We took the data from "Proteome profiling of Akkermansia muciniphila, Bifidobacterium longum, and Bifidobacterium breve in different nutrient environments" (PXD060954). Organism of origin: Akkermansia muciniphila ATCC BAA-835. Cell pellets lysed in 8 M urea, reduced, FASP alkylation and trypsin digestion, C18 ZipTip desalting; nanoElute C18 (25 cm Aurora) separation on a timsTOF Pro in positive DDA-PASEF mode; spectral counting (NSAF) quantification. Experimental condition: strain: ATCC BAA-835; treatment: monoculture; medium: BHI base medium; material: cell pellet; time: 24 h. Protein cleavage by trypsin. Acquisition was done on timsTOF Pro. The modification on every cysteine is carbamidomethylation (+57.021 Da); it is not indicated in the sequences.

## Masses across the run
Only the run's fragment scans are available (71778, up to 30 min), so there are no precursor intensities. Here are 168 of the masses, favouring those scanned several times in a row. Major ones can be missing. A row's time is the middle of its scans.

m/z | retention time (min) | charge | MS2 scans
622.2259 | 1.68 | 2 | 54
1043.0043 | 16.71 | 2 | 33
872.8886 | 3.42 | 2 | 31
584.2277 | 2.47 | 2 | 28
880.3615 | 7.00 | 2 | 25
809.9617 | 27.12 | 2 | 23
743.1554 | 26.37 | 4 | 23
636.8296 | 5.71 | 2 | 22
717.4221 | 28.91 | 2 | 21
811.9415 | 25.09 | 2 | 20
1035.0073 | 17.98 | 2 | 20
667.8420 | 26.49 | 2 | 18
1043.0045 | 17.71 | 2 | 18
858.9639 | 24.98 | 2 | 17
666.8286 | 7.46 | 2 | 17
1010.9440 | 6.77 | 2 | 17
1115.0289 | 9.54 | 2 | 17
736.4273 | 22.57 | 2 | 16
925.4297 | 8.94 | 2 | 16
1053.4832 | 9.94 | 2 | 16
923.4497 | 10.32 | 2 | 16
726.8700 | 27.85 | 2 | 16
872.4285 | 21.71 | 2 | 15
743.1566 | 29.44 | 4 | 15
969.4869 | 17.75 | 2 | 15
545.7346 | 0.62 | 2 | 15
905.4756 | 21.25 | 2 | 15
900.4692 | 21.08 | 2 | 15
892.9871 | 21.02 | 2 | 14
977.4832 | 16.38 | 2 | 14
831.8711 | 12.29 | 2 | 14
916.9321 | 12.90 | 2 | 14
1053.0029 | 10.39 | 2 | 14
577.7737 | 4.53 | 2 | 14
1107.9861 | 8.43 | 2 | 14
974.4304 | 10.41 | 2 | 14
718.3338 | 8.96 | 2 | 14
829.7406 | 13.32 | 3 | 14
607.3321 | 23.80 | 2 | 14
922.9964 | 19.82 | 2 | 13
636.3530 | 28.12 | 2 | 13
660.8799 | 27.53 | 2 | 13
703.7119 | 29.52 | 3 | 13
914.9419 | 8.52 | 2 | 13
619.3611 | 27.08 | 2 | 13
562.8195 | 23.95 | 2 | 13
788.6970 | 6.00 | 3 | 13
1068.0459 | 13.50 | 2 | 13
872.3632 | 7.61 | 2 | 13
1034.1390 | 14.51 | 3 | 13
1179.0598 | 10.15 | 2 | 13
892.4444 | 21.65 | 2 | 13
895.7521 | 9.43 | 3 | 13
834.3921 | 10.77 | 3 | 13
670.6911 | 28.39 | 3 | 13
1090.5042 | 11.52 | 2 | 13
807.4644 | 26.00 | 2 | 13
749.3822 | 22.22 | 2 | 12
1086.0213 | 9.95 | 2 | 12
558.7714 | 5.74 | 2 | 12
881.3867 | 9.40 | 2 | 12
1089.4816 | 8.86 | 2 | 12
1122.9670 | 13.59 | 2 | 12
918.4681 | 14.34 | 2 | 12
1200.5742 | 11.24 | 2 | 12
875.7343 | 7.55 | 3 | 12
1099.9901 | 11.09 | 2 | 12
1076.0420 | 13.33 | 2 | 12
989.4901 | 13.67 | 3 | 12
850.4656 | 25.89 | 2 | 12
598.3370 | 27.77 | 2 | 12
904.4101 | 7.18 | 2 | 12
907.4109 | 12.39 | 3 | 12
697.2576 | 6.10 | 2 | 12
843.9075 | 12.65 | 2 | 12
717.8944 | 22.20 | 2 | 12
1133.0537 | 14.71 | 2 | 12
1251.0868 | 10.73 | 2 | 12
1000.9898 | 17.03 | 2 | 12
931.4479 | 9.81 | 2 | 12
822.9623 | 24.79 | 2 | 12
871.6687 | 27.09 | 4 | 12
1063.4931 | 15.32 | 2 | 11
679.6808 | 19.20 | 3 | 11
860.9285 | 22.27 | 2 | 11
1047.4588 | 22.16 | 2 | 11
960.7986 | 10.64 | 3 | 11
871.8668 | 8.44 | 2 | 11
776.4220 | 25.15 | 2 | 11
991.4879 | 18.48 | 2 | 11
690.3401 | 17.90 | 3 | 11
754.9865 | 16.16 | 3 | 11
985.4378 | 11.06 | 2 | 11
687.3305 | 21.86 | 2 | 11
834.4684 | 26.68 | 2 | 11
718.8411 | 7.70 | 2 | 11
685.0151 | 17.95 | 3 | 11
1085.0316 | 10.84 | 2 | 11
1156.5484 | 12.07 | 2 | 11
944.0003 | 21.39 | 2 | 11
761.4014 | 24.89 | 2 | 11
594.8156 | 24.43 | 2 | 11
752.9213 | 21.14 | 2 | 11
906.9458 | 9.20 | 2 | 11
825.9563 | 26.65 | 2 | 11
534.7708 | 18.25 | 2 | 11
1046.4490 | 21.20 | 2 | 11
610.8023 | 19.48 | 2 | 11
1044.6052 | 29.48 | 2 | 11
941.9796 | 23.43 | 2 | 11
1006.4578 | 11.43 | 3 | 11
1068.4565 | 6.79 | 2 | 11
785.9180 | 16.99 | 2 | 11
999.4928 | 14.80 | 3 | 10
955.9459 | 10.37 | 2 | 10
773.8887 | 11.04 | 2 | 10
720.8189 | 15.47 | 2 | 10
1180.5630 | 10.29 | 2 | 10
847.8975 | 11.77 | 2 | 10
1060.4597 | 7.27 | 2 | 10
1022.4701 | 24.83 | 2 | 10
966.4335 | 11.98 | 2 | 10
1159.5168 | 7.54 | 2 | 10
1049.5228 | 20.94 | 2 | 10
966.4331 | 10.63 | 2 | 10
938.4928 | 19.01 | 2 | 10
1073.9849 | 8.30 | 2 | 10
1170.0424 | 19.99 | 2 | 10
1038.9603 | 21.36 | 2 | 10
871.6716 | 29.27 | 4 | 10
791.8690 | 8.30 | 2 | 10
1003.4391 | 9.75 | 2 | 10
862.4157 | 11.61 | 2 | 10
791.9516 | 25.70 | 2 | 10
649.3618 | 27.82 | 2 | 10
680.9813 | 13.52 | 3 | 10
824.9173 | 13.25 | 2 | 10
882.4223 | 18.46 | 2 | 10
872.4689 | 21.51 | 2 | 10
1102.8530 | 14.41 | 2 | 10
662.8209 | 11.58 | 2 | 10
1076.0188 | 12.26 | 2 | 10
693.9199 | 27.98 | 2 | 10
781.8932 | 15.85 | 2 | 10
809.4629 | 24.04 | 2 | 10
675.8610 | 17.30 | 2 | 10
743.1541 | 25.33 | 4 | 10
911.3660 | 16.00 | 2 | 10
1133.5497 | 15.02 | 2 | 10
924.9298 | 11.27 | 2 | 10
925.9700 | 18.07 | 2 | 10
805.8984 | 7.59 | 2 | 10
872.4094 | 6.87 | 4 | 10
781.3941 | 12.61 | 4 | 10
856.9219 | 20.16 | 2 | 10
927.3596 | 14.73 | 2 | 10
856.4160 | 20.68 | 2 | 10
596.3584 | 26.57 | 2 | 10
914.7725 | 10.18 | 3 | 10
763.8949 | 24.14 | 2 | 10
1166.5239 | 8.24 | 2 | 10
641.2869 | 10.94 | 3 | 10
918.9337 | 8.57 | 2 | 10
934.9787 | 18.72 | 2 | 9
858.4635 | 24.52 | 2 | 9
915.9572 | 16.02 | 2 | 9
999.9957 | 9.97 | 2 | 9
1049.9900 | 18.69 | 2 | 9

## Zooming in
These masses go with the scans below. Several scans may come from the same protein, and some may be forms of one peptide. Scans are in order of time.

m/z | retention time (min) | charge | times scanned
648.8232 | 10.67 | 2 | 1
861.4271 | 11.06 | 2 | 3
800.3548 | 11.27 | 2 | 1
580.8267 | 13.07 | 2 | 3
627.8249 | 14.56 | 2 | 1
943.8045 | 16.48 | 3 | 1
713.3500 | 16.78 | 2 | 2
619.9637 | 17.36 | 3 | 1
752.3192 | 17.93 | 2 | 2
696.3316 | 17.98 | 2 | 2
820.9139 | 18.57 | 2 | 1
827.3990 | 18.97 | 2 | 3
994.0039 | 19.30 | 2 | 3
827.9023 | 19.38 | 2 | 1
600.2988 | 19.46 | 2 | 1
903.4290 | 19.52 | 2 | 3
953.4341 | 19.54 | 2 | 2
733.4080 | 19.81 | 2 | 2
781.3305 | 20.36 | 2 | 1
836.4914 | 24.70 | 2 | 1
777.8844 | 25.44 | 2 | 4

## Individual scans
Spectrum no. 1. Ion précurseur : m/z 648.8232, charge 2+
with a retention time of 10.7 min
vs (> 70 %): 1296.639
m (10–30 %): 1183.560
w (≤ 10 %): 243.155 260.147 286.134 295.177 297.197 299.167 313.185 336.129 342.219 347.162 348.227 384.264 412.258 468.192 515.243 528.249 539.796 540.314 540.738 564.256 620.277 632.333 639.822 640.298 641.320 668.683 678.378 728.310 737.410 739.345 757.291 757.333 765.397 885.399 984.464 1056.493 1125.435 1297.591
Fragment ions: 1296.64 [prec] | 1183.56 [y11] | 984.46 [y8] | 757.33 [y6] | 620.28 [y5] | 885.40 [y7] | 313.19 [b4] | 528.25 [y9²⁺] | 412.26 [b5] | 540.31 [b6] | 515.24 [y4-H2O] | 639.82 [prec-H2O²⁺] | 295.18 [b4-H2O] | 347.16 [y3]
Candidate: LGAAVQHSWGDR
Probability correct: 0.99
Close rivals: none in contention
From: chitinase (Amuc_2164, B2UPU3)

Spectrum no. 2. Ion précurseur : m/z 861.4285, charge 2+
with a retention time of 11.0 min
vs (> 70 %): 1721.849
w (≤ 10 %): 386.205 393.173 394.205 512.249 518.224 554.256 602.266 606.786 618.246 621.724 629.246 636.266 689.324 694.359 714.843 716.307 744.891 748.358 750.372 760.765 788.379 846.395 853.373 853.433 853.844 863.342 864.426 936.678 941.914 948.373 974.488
Fragment ions: 1721.85 [prec] | 618.25 [b6-H2O] | 748.36 [y7] | 393.17 [b4] | 788.38 [b15²⁺] | 846.40 [b8] | 636.27 [b6] | 974.49 [b9]
Candidate: YATGQDPLKPCGSVTK
Probability correct: 0.90
Close rivals: none in contention
From: chitinase (Amuc_2164, B2UPU3)

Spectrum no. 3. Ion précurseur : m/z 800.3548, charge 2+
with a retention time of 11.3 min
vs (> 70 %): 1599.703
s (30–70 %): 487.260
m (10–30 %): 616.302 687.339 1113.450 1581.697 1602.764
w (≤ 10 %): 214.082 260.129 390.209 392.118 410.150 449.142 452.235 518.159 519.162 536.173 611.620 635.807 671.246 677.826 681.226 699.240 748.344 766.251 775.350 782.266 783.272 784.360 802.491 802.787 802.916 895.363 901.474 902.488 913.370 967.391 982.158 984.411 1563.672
Fragment ions: 1599.70 [prec] | 487.26 [y4] | 687.34 [y6] | 616.30 [y5] | 1113.45 [b11] | 392.12 [b4] | 895.36 [b9-H2O] | 913.37 [b9] | 699.24 [b7] | 901.47 [y8] | 681.23 [b7-H2O] | 449.14 [b5] | 536.17 [b6] | 984.41 [b10] | 518.16 [b6-H2O] | 390.21 [y3] | 671.25 [a7] | 782.27 [b8-H2O]
Candidate: CSSGGSYTLAEPNTR
Probability correct: 0.99
Close rivals: none in contention
From: chitinase (Amuc_2164, B2UPU3)

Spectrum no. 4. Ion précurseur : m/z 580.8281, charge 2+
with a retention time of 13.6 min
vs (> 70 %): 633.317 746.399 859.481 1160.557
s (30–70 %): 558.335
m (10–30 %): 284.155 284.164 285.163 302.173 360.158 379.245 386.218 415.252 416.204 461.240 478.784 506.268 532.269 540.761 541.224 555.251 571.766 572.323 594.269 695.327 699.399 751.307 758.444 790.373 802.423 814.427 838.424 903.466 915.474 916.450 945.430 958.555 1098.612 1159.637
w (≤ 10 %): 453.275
Fragment ions: 746.40 [y7] | 859.48 [y8] | 633.32 [y6] | 958.56 [y9] | 532.27 [y5] | 461.24 [y4] | 302.17 [b3] | 284.16 [b3-H2O] | 415.25 [b4] | 572.32 [prec-NH3²⁺]
Candidate: TTVILTAAENK
Probability correct: 0.99
Close rivals: none in contention
From: chitinase (Amuc_2164, B2UPU3)

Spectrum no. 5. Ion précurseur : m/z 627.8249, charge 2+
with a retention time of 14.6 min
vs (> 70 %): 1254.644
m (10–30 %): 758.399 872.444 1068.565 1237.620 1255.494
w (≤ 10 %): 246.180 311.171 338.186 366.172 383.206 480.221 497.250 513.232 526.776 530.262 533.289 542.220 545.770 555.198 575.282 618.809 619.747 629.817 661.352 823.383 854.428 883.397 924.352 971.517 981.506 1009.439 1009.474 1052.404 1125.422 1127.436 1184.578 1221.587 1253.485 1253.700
Fragment ions: 1254.64 [prec] | 1068.57 [y10] | 758.40 [y7] | 872.44 [y8] | 1009.47 [b9] | 497.25 [b4] | 971.52 [y9] | 383.21 [b3] | 480.22 [b4-NH3] | 246.18 [y2] | 513.23 [int PQATD] | 533.29 [y5] | 854.43 [y8-H2O] | 311.17 [int PVN] | 661.35 [y6]
Candidate: WPVNPQATDVK
Probability correct: 0.99
Close rivals: none in contention
From: chitinase (Amuc_2164, B2UPU3)

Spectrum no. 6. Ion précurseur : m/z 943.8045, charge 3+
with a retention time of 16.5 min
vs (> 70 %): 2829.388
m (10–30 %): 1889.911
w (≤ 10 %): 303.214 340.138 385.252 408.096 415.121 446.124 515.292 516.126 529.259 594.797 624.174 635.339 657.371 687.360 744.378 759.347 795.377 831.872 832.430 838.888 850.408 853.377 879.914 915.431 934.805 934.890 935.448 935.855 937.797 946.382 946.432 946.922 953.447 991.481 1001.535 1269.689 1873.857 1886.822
Fragment ions: 2829.39 [prec] | 1001.54 [y10] | 515.29 [y4] | 657.37 [y6] | 937.80 [prec-H2O³⁺] | 303.21 [y2] | 991.48 [b18-NH3²⁺]
Candidate: LFDNMNDRPLADAQQVGISSAAPDRK
Probability correct: 0.60
Close rivals: none in contention
From: Cytochrome c class I (Amuc_1874, B2UN77), if the peptide is right

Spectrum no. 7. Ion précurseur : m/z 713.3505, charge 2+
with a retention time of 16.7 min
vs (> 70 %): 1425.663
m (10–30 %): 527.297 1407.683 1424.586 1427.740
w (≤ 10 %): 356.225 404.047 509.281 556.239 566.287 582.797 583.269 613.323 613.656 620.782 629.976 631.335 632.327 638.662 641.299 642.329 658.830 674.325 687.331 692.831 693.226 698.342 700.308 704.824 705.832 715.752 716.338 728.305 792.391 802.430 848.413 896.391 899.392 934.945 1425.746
Fragment ions: 527.30 [b4] | 509.28 [b4-H2O] | 899.39 [b7] | 642.33 [y5] | 687.33 [b5]
Candidate: LHYLCPDPWPK
Probability correct: 0.90
Close rivals: none in contention
From: tRNA (guanine-N(7)-)-methyltransferase (trmB, B2UMR3)

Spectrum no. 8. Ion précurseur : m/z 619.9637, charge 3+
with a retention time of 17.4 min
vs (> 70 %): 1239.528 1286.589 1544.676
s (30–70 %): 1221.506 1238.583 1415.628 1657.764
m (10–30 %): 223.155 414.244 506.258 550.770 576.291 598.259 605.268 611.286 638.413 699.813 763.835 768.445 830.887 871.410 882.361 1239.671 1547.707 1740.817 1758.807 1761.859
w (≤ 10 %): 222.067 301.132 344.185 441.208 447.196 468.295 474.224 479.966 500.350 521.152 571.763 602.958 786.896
Fragment ions: 1544.68 [y13] | 1286.59 [y11] | 1415.63 [y12] | 1657.76 [y14] | 763.84 [y13-H2O²⁺] | 1758.81 [y15] | 699.81 [y12-NH3²⁺] | 1740.82 [y15-H2O] | 768.45 [y6] | 871.41 [y15-NH3²⁺] | 550.77 [y9²⁺] | 500.35 [y4]
Candidate: VTLEEGEDGCMHLVLR
Probability correct: 0.99
Close rivals: none in contention
From: chitinase (Amuc_2164, B2UPU3)

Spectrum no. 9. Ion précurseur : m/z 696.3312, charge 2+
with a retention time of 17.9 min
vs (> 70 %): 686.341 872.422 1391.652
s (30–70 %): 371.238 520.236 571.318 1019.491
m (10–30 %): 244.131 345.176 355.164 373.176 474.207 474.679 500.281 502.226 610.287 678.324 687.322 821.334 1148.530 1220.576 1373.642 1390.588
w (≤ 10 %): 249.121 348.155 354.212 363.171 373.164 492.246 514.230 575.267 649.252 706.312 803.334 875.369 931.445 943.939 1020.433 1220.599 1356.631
Fragment ions: 1391.65 [prec] | 872.42 [y7] | 686.34 [y6] | 1019.49 [y8] | 371.24 [y3] | 571.32 [y5] | 520.24 [b5] | 500.28 [y4] | 610.29 [y10²⁺] | 244.13 [b3] | 373.18 [b4] | 502.23 [b5-H2O] | 355.16 [b4-H2O] | 1148.53 [y9] | 345.18 [a4] | 821.33 [b7] | 687.32 [prec-H2O²⁺] | 678.32 [a6] | 492.25 [a5] | 348.16 [int AEF] | 803.33 [b7-H2O] | 354.21 [y3-NH3] | 706.31 [b6]
Candidate: TAAEFWDAEPVR
Probability correct: 0.99
Close rivals: none in contention
From: chitinase (Amuc_2164, B2UPU3)

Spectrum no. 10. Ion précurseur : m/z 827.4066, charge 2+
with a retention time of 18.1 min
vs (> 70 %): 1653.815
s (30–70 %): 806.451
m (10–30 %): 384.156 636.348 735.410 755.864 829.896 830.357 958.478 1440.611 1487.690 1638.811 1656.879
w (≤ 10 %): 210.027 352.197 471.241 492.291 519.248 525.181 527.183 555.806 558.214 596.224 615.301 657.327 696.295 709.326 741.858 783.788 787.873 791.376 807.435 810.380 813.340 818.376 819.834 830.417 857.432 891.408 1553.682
Fragment ions: 1653.82 [prec] | 806.45 [y8] | 636.35 [y6] | 735.41 [y7] | 830.36 [b10-H2O] | 384.16 [b5-NH3] | 558.21 [b7-NH3] | 492.29 [y4]
Candidate: NGAASSSSSVAVGSLFGR
Probability correct: 0.60
Close rivals: none in contention
From: chitinase (Amuc_2164, B2UPU3), if the peptide is right

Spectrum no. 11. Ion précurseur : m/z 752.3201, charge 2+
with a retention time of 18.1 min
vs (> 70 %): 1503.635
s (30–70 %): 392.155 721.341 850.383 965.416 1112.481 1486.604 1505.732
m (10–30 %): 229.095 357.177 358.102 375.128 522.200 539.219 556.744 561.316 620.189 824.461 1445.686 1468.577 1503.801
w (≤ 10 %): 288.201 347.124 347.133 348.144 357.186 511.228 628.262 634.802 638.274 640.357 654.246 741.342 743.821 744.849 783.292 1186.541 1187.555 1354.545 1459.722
Fragment ions: 1503.64 [prec] | 392.16 [b3] | 1112.48 [y8] | 965.42 [y7] | 721.34 [y5] | 850.38 [y6] | 229.10 [b2] | 561.32 [y4] | 375.13 [b3-NH3] | 539.22 [b4] | 556.74 [y8²⁺] | 522.20 [b4-NH3] | 638.27 [y9²⁺] | 511.23 [a4] | 783.29 [b6] | 654.25 [b5] | 288.20 [y2]
Candidate: NNYFDECCLLR
Probability correct: 0.99
Close rivals: none in contention
From: chitinase (Amuc_2164, B2UPU3)

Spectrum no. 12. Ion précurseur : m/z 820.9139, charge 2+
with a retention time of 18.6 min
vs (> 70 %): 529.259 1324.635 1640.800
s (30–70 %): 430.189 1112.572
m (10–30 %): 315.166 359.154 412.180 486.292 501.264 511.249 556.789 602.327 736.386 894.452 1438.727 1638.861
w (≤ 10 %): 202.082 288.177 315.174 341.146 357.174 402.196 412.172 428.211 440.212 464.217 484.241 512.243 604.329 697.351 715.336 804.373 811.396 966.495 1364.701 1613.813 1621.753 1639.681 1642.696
Fragment ions: 529.26 [b6] | 1112.57 [y11] | 430.19 [b5] | 511.25 [b6-H2O] | 602.33 [y5] | 501.26 [a6] | 556.79 [y11²⁺] | 412.18 [b5-H2O] | 359.15 [b4] | 402.20 [a5] | 697.35 [b8] | 357.17 [int ADAV] | 341.15 [b4-H2O]
Candidate: TAADAVPAGDGIPNLMK
Probability correct: 0.90
Close rivals: none in contention
From: chitinase (Amuc_2164, B2UPU3)

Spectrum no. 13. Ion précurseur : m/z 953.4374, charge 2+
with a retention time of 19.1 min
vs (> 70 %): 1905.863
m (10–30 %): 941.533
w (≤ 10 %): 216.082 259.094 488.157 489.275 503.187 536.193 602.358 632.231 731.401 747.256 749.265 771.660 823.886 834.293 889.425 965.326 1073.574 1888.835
Fragment ions: 1905.86 [prec] | 941.53 [y9] | 489.28 [y5] | 965.33 [b9] | 602.36 [y6] | 731.40 [y7] | 834.29 [b8] | 823.89 [y16²⁺] | 747.26 [b7] | 632.23 [b6] | 503.19 [b5]
Candidate: MQGGEEDSMPLELGGISR
Probability correct: 0.99
Close rivals: none in contention
From: Cytochrome c class I (Amuc_1874, B2UN77)

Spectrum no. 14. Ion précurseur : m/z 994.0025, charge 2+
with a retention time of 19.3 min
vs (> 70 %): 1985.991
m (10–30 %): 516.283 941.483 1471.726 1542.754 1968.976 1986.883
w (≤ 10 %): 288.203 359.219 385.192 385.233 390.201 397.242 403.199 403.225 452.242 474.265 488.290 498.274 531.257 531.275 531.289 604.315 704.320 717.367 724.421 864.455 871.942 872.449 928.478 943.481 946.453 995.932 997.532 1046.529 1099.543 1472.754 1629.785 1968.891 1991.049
Fragment ions: 941.48 [y10] | 1471.73 [y15] | 1542.75 [y16] | 516.28 [b5] | 1629.79 [y17] | 498.27 [b5-H2O] | 288.20 [y2] | 403.23 [y3] | 1046.53 [b10] | 872.45 [y18²⁺ M+1] | 488.29 [a5] | 871.94 [y18²⁺] | 531.29 [y5] | 403.20 [int MLSA] | 1099.54 [y12] | 531.26 [int PFQGT] | 474.27 [y4]
Candidate: IMLSAPFQGTPGAGQGADIR
Probability correct: 0.99
Close rivals: none in contention
From: chitinase (Amuc_2164, B2UPU3)

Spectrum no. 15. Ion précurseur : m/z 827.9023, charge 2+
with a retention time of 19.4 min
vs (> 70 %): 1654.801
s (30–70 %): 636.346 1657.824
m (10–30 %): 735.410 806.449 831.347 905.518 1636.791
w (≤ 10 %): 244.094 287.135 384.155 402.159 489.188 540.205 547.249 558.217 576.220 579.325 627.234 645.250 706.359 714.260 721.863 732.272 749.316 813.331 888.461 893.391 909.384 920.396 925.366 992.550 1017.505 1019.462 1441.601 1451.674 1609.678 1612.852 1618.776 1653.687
Fragment ions: 1654.80 [prec] | 636.35 [y6] | 735.41 [y7] | 806.45 [y8] | 831.35 [b10-H2O] | 905.52 [y9] | 579.33 [y5] | 706.36 [y15²⁺] | 992.55 [y10] | 576.22 [b7] | 287.14 [int GAAS] | 732.27 [b9-H2O] | 402.16 [b5] | 920.40 [b11] | 1019.46 [b12] | 645.25 [b8-H2O] | 558.22 [b7-H2O] | 244.09 [b3] | 489.19 [b6] | 384.16 [b5-H2O]
Candidate: N[Deamidated]GAASSSSSVAVGSLFGR
Probability correct: 0.98
Close rivals: none in contention
From: chitinase (Amuc_2164, B2UPU3)

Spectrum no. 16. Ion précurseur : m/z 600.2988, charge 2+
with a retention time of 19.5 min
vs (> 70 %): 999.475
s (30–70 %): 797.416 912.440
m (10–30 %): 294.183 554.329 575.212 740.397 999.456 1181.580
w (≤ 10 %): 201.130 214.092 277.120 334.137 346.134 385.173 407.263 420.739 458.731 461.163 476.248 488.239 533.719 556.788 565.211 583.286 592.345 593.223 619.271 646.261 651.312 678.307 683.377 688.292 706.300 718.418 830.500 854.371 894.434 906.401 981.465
Fragment ions: 999.48 [y9] | 797.42 [y7] | 912.44 [y8] | 740.40 [y6] | 554.33 [y4] | 294.18 [y2] | 683.38 [y5] | 407.26 [y3] | 385.17 [b4-H2O] | 556.79 [y10²⁺] | 334.14 [int GEF] | 646.26 [b7] | 981.47 [y9-H2O] | 894.43 [y8-H2O]
Candidate: SLSDGGEFLFK
Probability correct: 0.99
Close rivals: none in contention
From: tRNA (guanine-N(7)-)-methyltransferase (trmB, B2UMR3)

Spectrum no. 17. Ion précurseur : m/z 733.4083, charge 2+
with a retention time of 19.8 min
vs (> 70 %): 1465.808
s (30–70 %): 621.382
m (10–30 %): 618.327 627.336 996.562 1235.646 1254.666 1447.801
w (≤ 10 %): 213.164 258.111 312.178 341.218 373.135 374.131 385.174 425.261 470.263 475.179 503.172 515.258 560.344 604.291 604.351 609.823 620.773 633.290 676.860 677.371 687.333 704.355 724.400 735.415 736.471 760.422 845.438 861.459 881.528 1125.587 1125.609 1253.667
Fragment ions: 1465.81 [prec] | 621.38 [y5] | 1235.65 [y10-H2O] | 627.34 [y10²⁺] | 996.56 [y8] | 618.33 [y10-H2O²⁺] | 881.53 [y7] | 373.14 [int QED] | 341.22 [b3] | 676.86 [y11²⁺] | 425.26 [y3] | 845.44 [b7] | 724.40 [prec-H2O²⁺] | 604.35 [y5-NH3] | 1125.61 [y9] | 312.18 [y2] | 470.26 [b4] | 1253.67 [y10]
Candidate: LVQEDFLPVLHR
Probability correct: 0.99
Close rivals: none in contention
From: tRNA (guanine-N(7)-)-methyltransferase (trmB, B2UMR3)

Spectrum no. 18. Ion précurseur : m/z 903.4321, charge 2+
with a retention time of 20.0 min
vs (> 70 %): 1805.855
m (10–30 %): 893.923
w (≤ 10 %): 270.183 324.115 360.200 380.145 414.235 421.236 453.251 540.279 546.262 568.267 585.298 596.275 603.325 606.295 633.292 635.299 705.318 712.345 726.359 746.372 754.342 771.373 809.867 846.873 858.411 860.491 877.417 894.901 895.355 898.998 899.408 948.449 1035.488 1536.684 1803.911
Fragment ions: 1805.86 [prec] | 746.37 [y7] | 633.29 [y6] | 1536.68 [y15] | 948.45 [y9] | 1035.49 [y10] | 877.42 [y8] | 546.26 [y5] | 414.24 [b5] | 585.30 [b7] | 771.37 [b8] | 360.20 [y3] | 568.27 [b7-NH3] | 754.34 [b8-NH3] | 858.41 [b9] | 453.25 [b6-H2O] | 809.87 [y16-NH3²⁺] | 270.18 [b3]
Candidate: LGVSGGNWSAMLSDANAR
Probability correct: 0.99
Close rivals: none in contention
From: chitinase (Amuc_2164, B2UPU3)

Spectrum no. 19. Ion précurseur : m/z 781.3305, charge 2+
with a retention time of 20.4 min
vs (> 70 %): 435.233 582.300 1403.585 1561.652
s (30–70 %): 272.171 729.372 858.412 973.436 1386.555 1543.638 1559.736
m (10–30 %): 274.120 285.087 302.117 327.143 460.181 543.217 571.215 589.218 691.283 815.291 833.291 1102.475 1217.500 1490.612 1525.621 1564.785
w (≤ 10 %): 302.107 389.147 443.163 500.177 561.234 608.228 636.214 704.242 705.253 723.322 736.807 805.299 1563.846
Fragment ions: 1561.65 [prec] | 582.30 [y4] | 1403.59 [y10] | 435.23 [y3] | 729.37 [y5] | 858.41 [y6] | 1386.56 [y10-NH3] | 973.44 [y7] | 272.17 [y2] | 1102.48 [y8] | 1217.50 [y9] | 1490.61 [y11] | 327.14 [b3-H2O] | 460.18 [b4] | 589.22 [b5] | 274.12 [int SW] | 571.22 [b5-H2O] | 833.29 [b7] | 736.81 [y11-H2O²⁺] | 704.24 [b6] | 805.30 [a7]
Candidate: ASWDEDEFFYPR
Probability correct: 0.99
Close rivals: none in contention
From: tRNA (guanine-N(7)-)-methyltransferase (trmB, B2UMR3)

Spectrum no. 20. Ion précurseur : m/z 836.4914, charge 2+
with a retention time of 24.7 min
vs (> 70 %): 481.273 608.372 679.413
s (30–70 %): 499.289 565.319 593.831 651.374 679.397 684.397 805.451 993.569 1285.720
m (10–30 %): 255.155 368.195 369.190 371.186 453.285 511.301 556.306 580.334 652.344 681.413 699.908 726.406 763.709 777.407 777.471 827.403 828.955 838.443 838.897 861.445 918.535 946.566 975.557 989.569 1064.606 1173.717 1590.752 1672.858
Fragment ions: 481.27 [b6-H2O] | 499.29 [b6] | 918.54 [y8] | 1173.72 [y11]
Candidate: GGITAVAALVLLGALWF
Probability correct: 0.30
Close rivals: none in contention
From: Cytochrome c class I (Amuc_1874, B2UN77), if the peptide is right

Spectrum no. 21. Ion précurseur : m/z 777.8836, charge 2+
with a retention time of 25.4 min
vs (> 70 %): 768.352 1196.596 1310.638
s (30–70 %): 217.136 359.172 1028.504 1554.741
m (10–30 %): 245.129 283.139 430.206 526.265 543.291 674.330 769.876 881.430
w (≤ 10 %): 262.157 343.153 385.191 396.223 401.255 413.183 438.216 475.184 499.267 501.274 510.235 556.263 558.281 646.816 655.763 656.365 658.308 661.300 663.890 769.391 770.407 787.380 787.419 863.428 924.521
Fragment ions: 1196.60 [y10] | 768.35 [y6] | 1310.64 [y11] | 359.17 [b3] | 217.14 [a2] | 1028.50 [y8] | 881.43 [y7] | 430.21 [int NPAF] | 674.33 [b6] | 283.14 [int NPA] | 245.13 [b2] | 510.24 [b5-NH3] | 646.82 [y11-H2O²⁺] | 787.42 [b7] | 863.43 [y7-H2O] | 396.22 [int INPA] | 438.22 [b4-H2O] | 769.39 [b7-H2O]
Candidate: MINPAFIPDDFFK
Probability correct: 0.90
Close rivals: none in contention
From: tRNA (guanine-N(7)-)-methyltransferase (trmB, B2UMR3)

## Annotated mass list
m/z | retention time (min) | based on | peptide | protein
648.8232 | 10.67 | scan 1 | LGAAVQHSWGDR | chitinase (B2UPU3)
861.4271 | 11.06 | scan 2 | YATGQDPLKPCGSVTK | chitinase (B2UPU3)
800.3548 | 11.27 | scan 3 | CSSGGSYTLAEPNTR | chitinase (B2UPU3)
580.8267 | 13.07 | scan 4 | TTVILTAAENK | chitinase (B2UPU3)
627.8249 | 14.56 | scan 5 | WPVNPQATDVK | chitinase (B2UPU3)
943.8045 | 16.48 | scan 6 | LFDNMNDRPLADAQQVGISSAAPDRK (uncertain) | Cytochrome c class I (B2UN77), if the peptide is right
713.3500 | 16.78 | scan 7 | LHYLCPDPWPK | trmB
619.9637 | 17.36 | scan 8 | VTLEEGEDGCMHLVLR | chitinase (B2UPU3)
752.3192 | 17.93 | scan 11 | NNYFDECCLLR | chitinase (B2UPU3)
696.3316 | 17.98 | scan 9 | TAAEFWDAEPVR | chitinase (B2UPU3)
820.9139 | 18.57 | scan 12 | TAADAVPAGDGIPNLMK | chitinase (B2UPU3)
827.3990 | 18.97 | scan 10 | NGAASSSSSVAVGSLFGR (uncertain) | chitinase (B2UPU3), if the peptide is right
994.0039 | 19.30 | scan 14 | IMLSAPFQGTPGAGQGADIR | chitinase (B2UPU3)
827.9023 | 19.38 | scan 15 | N[Deamidated]GAASSSSSVAVGSLFGR | chitinase (B2UPU3)
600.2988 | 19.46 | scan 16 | SLSDGGEFLFK | trmB
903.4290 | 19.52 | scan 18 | LGVSGGNWSAMLSDANAR | chitinase (B2UPU3)
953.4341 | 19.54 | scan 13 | MQGGEEDSMPLELGGISR | Cytochrome c class I (B2UN77)
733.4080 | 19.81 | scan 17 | LVQEDFLPVLHR | trmB
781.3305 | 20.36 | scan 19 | ASWDEDEFFYPR | trmB
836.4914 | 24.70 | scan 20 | GGITAVAALVLLGALWF (only a guess) | Cytochrome c class I (B2UN77), if the peptide is right
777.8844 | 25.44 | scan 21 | MINPAFIPDDFFK | trmB

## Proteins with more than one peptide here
- Scans 1, 2, 3, 4, 5, 8, 9, 11, 12, 14, 15 and 18: 12 peptides of chitinase (Amuc_2164, B2UPU3). These scans cover residues 71-88, 98-112, 718-729, 769-786, 895-914, 986-996, 1063-1073, 1123-1182 and 1206-1217 of its 1233 residues. Scan 10 may belong here too.
- Scans 7, 16, 17, 19 and 21: 5 peptides of tRNA (guanine-N(7)-)-methyltransferase (trmB, B2UMR3). These scans cover residues 1-13, 99-109, 117-139 and 162-173 of its 198 residues.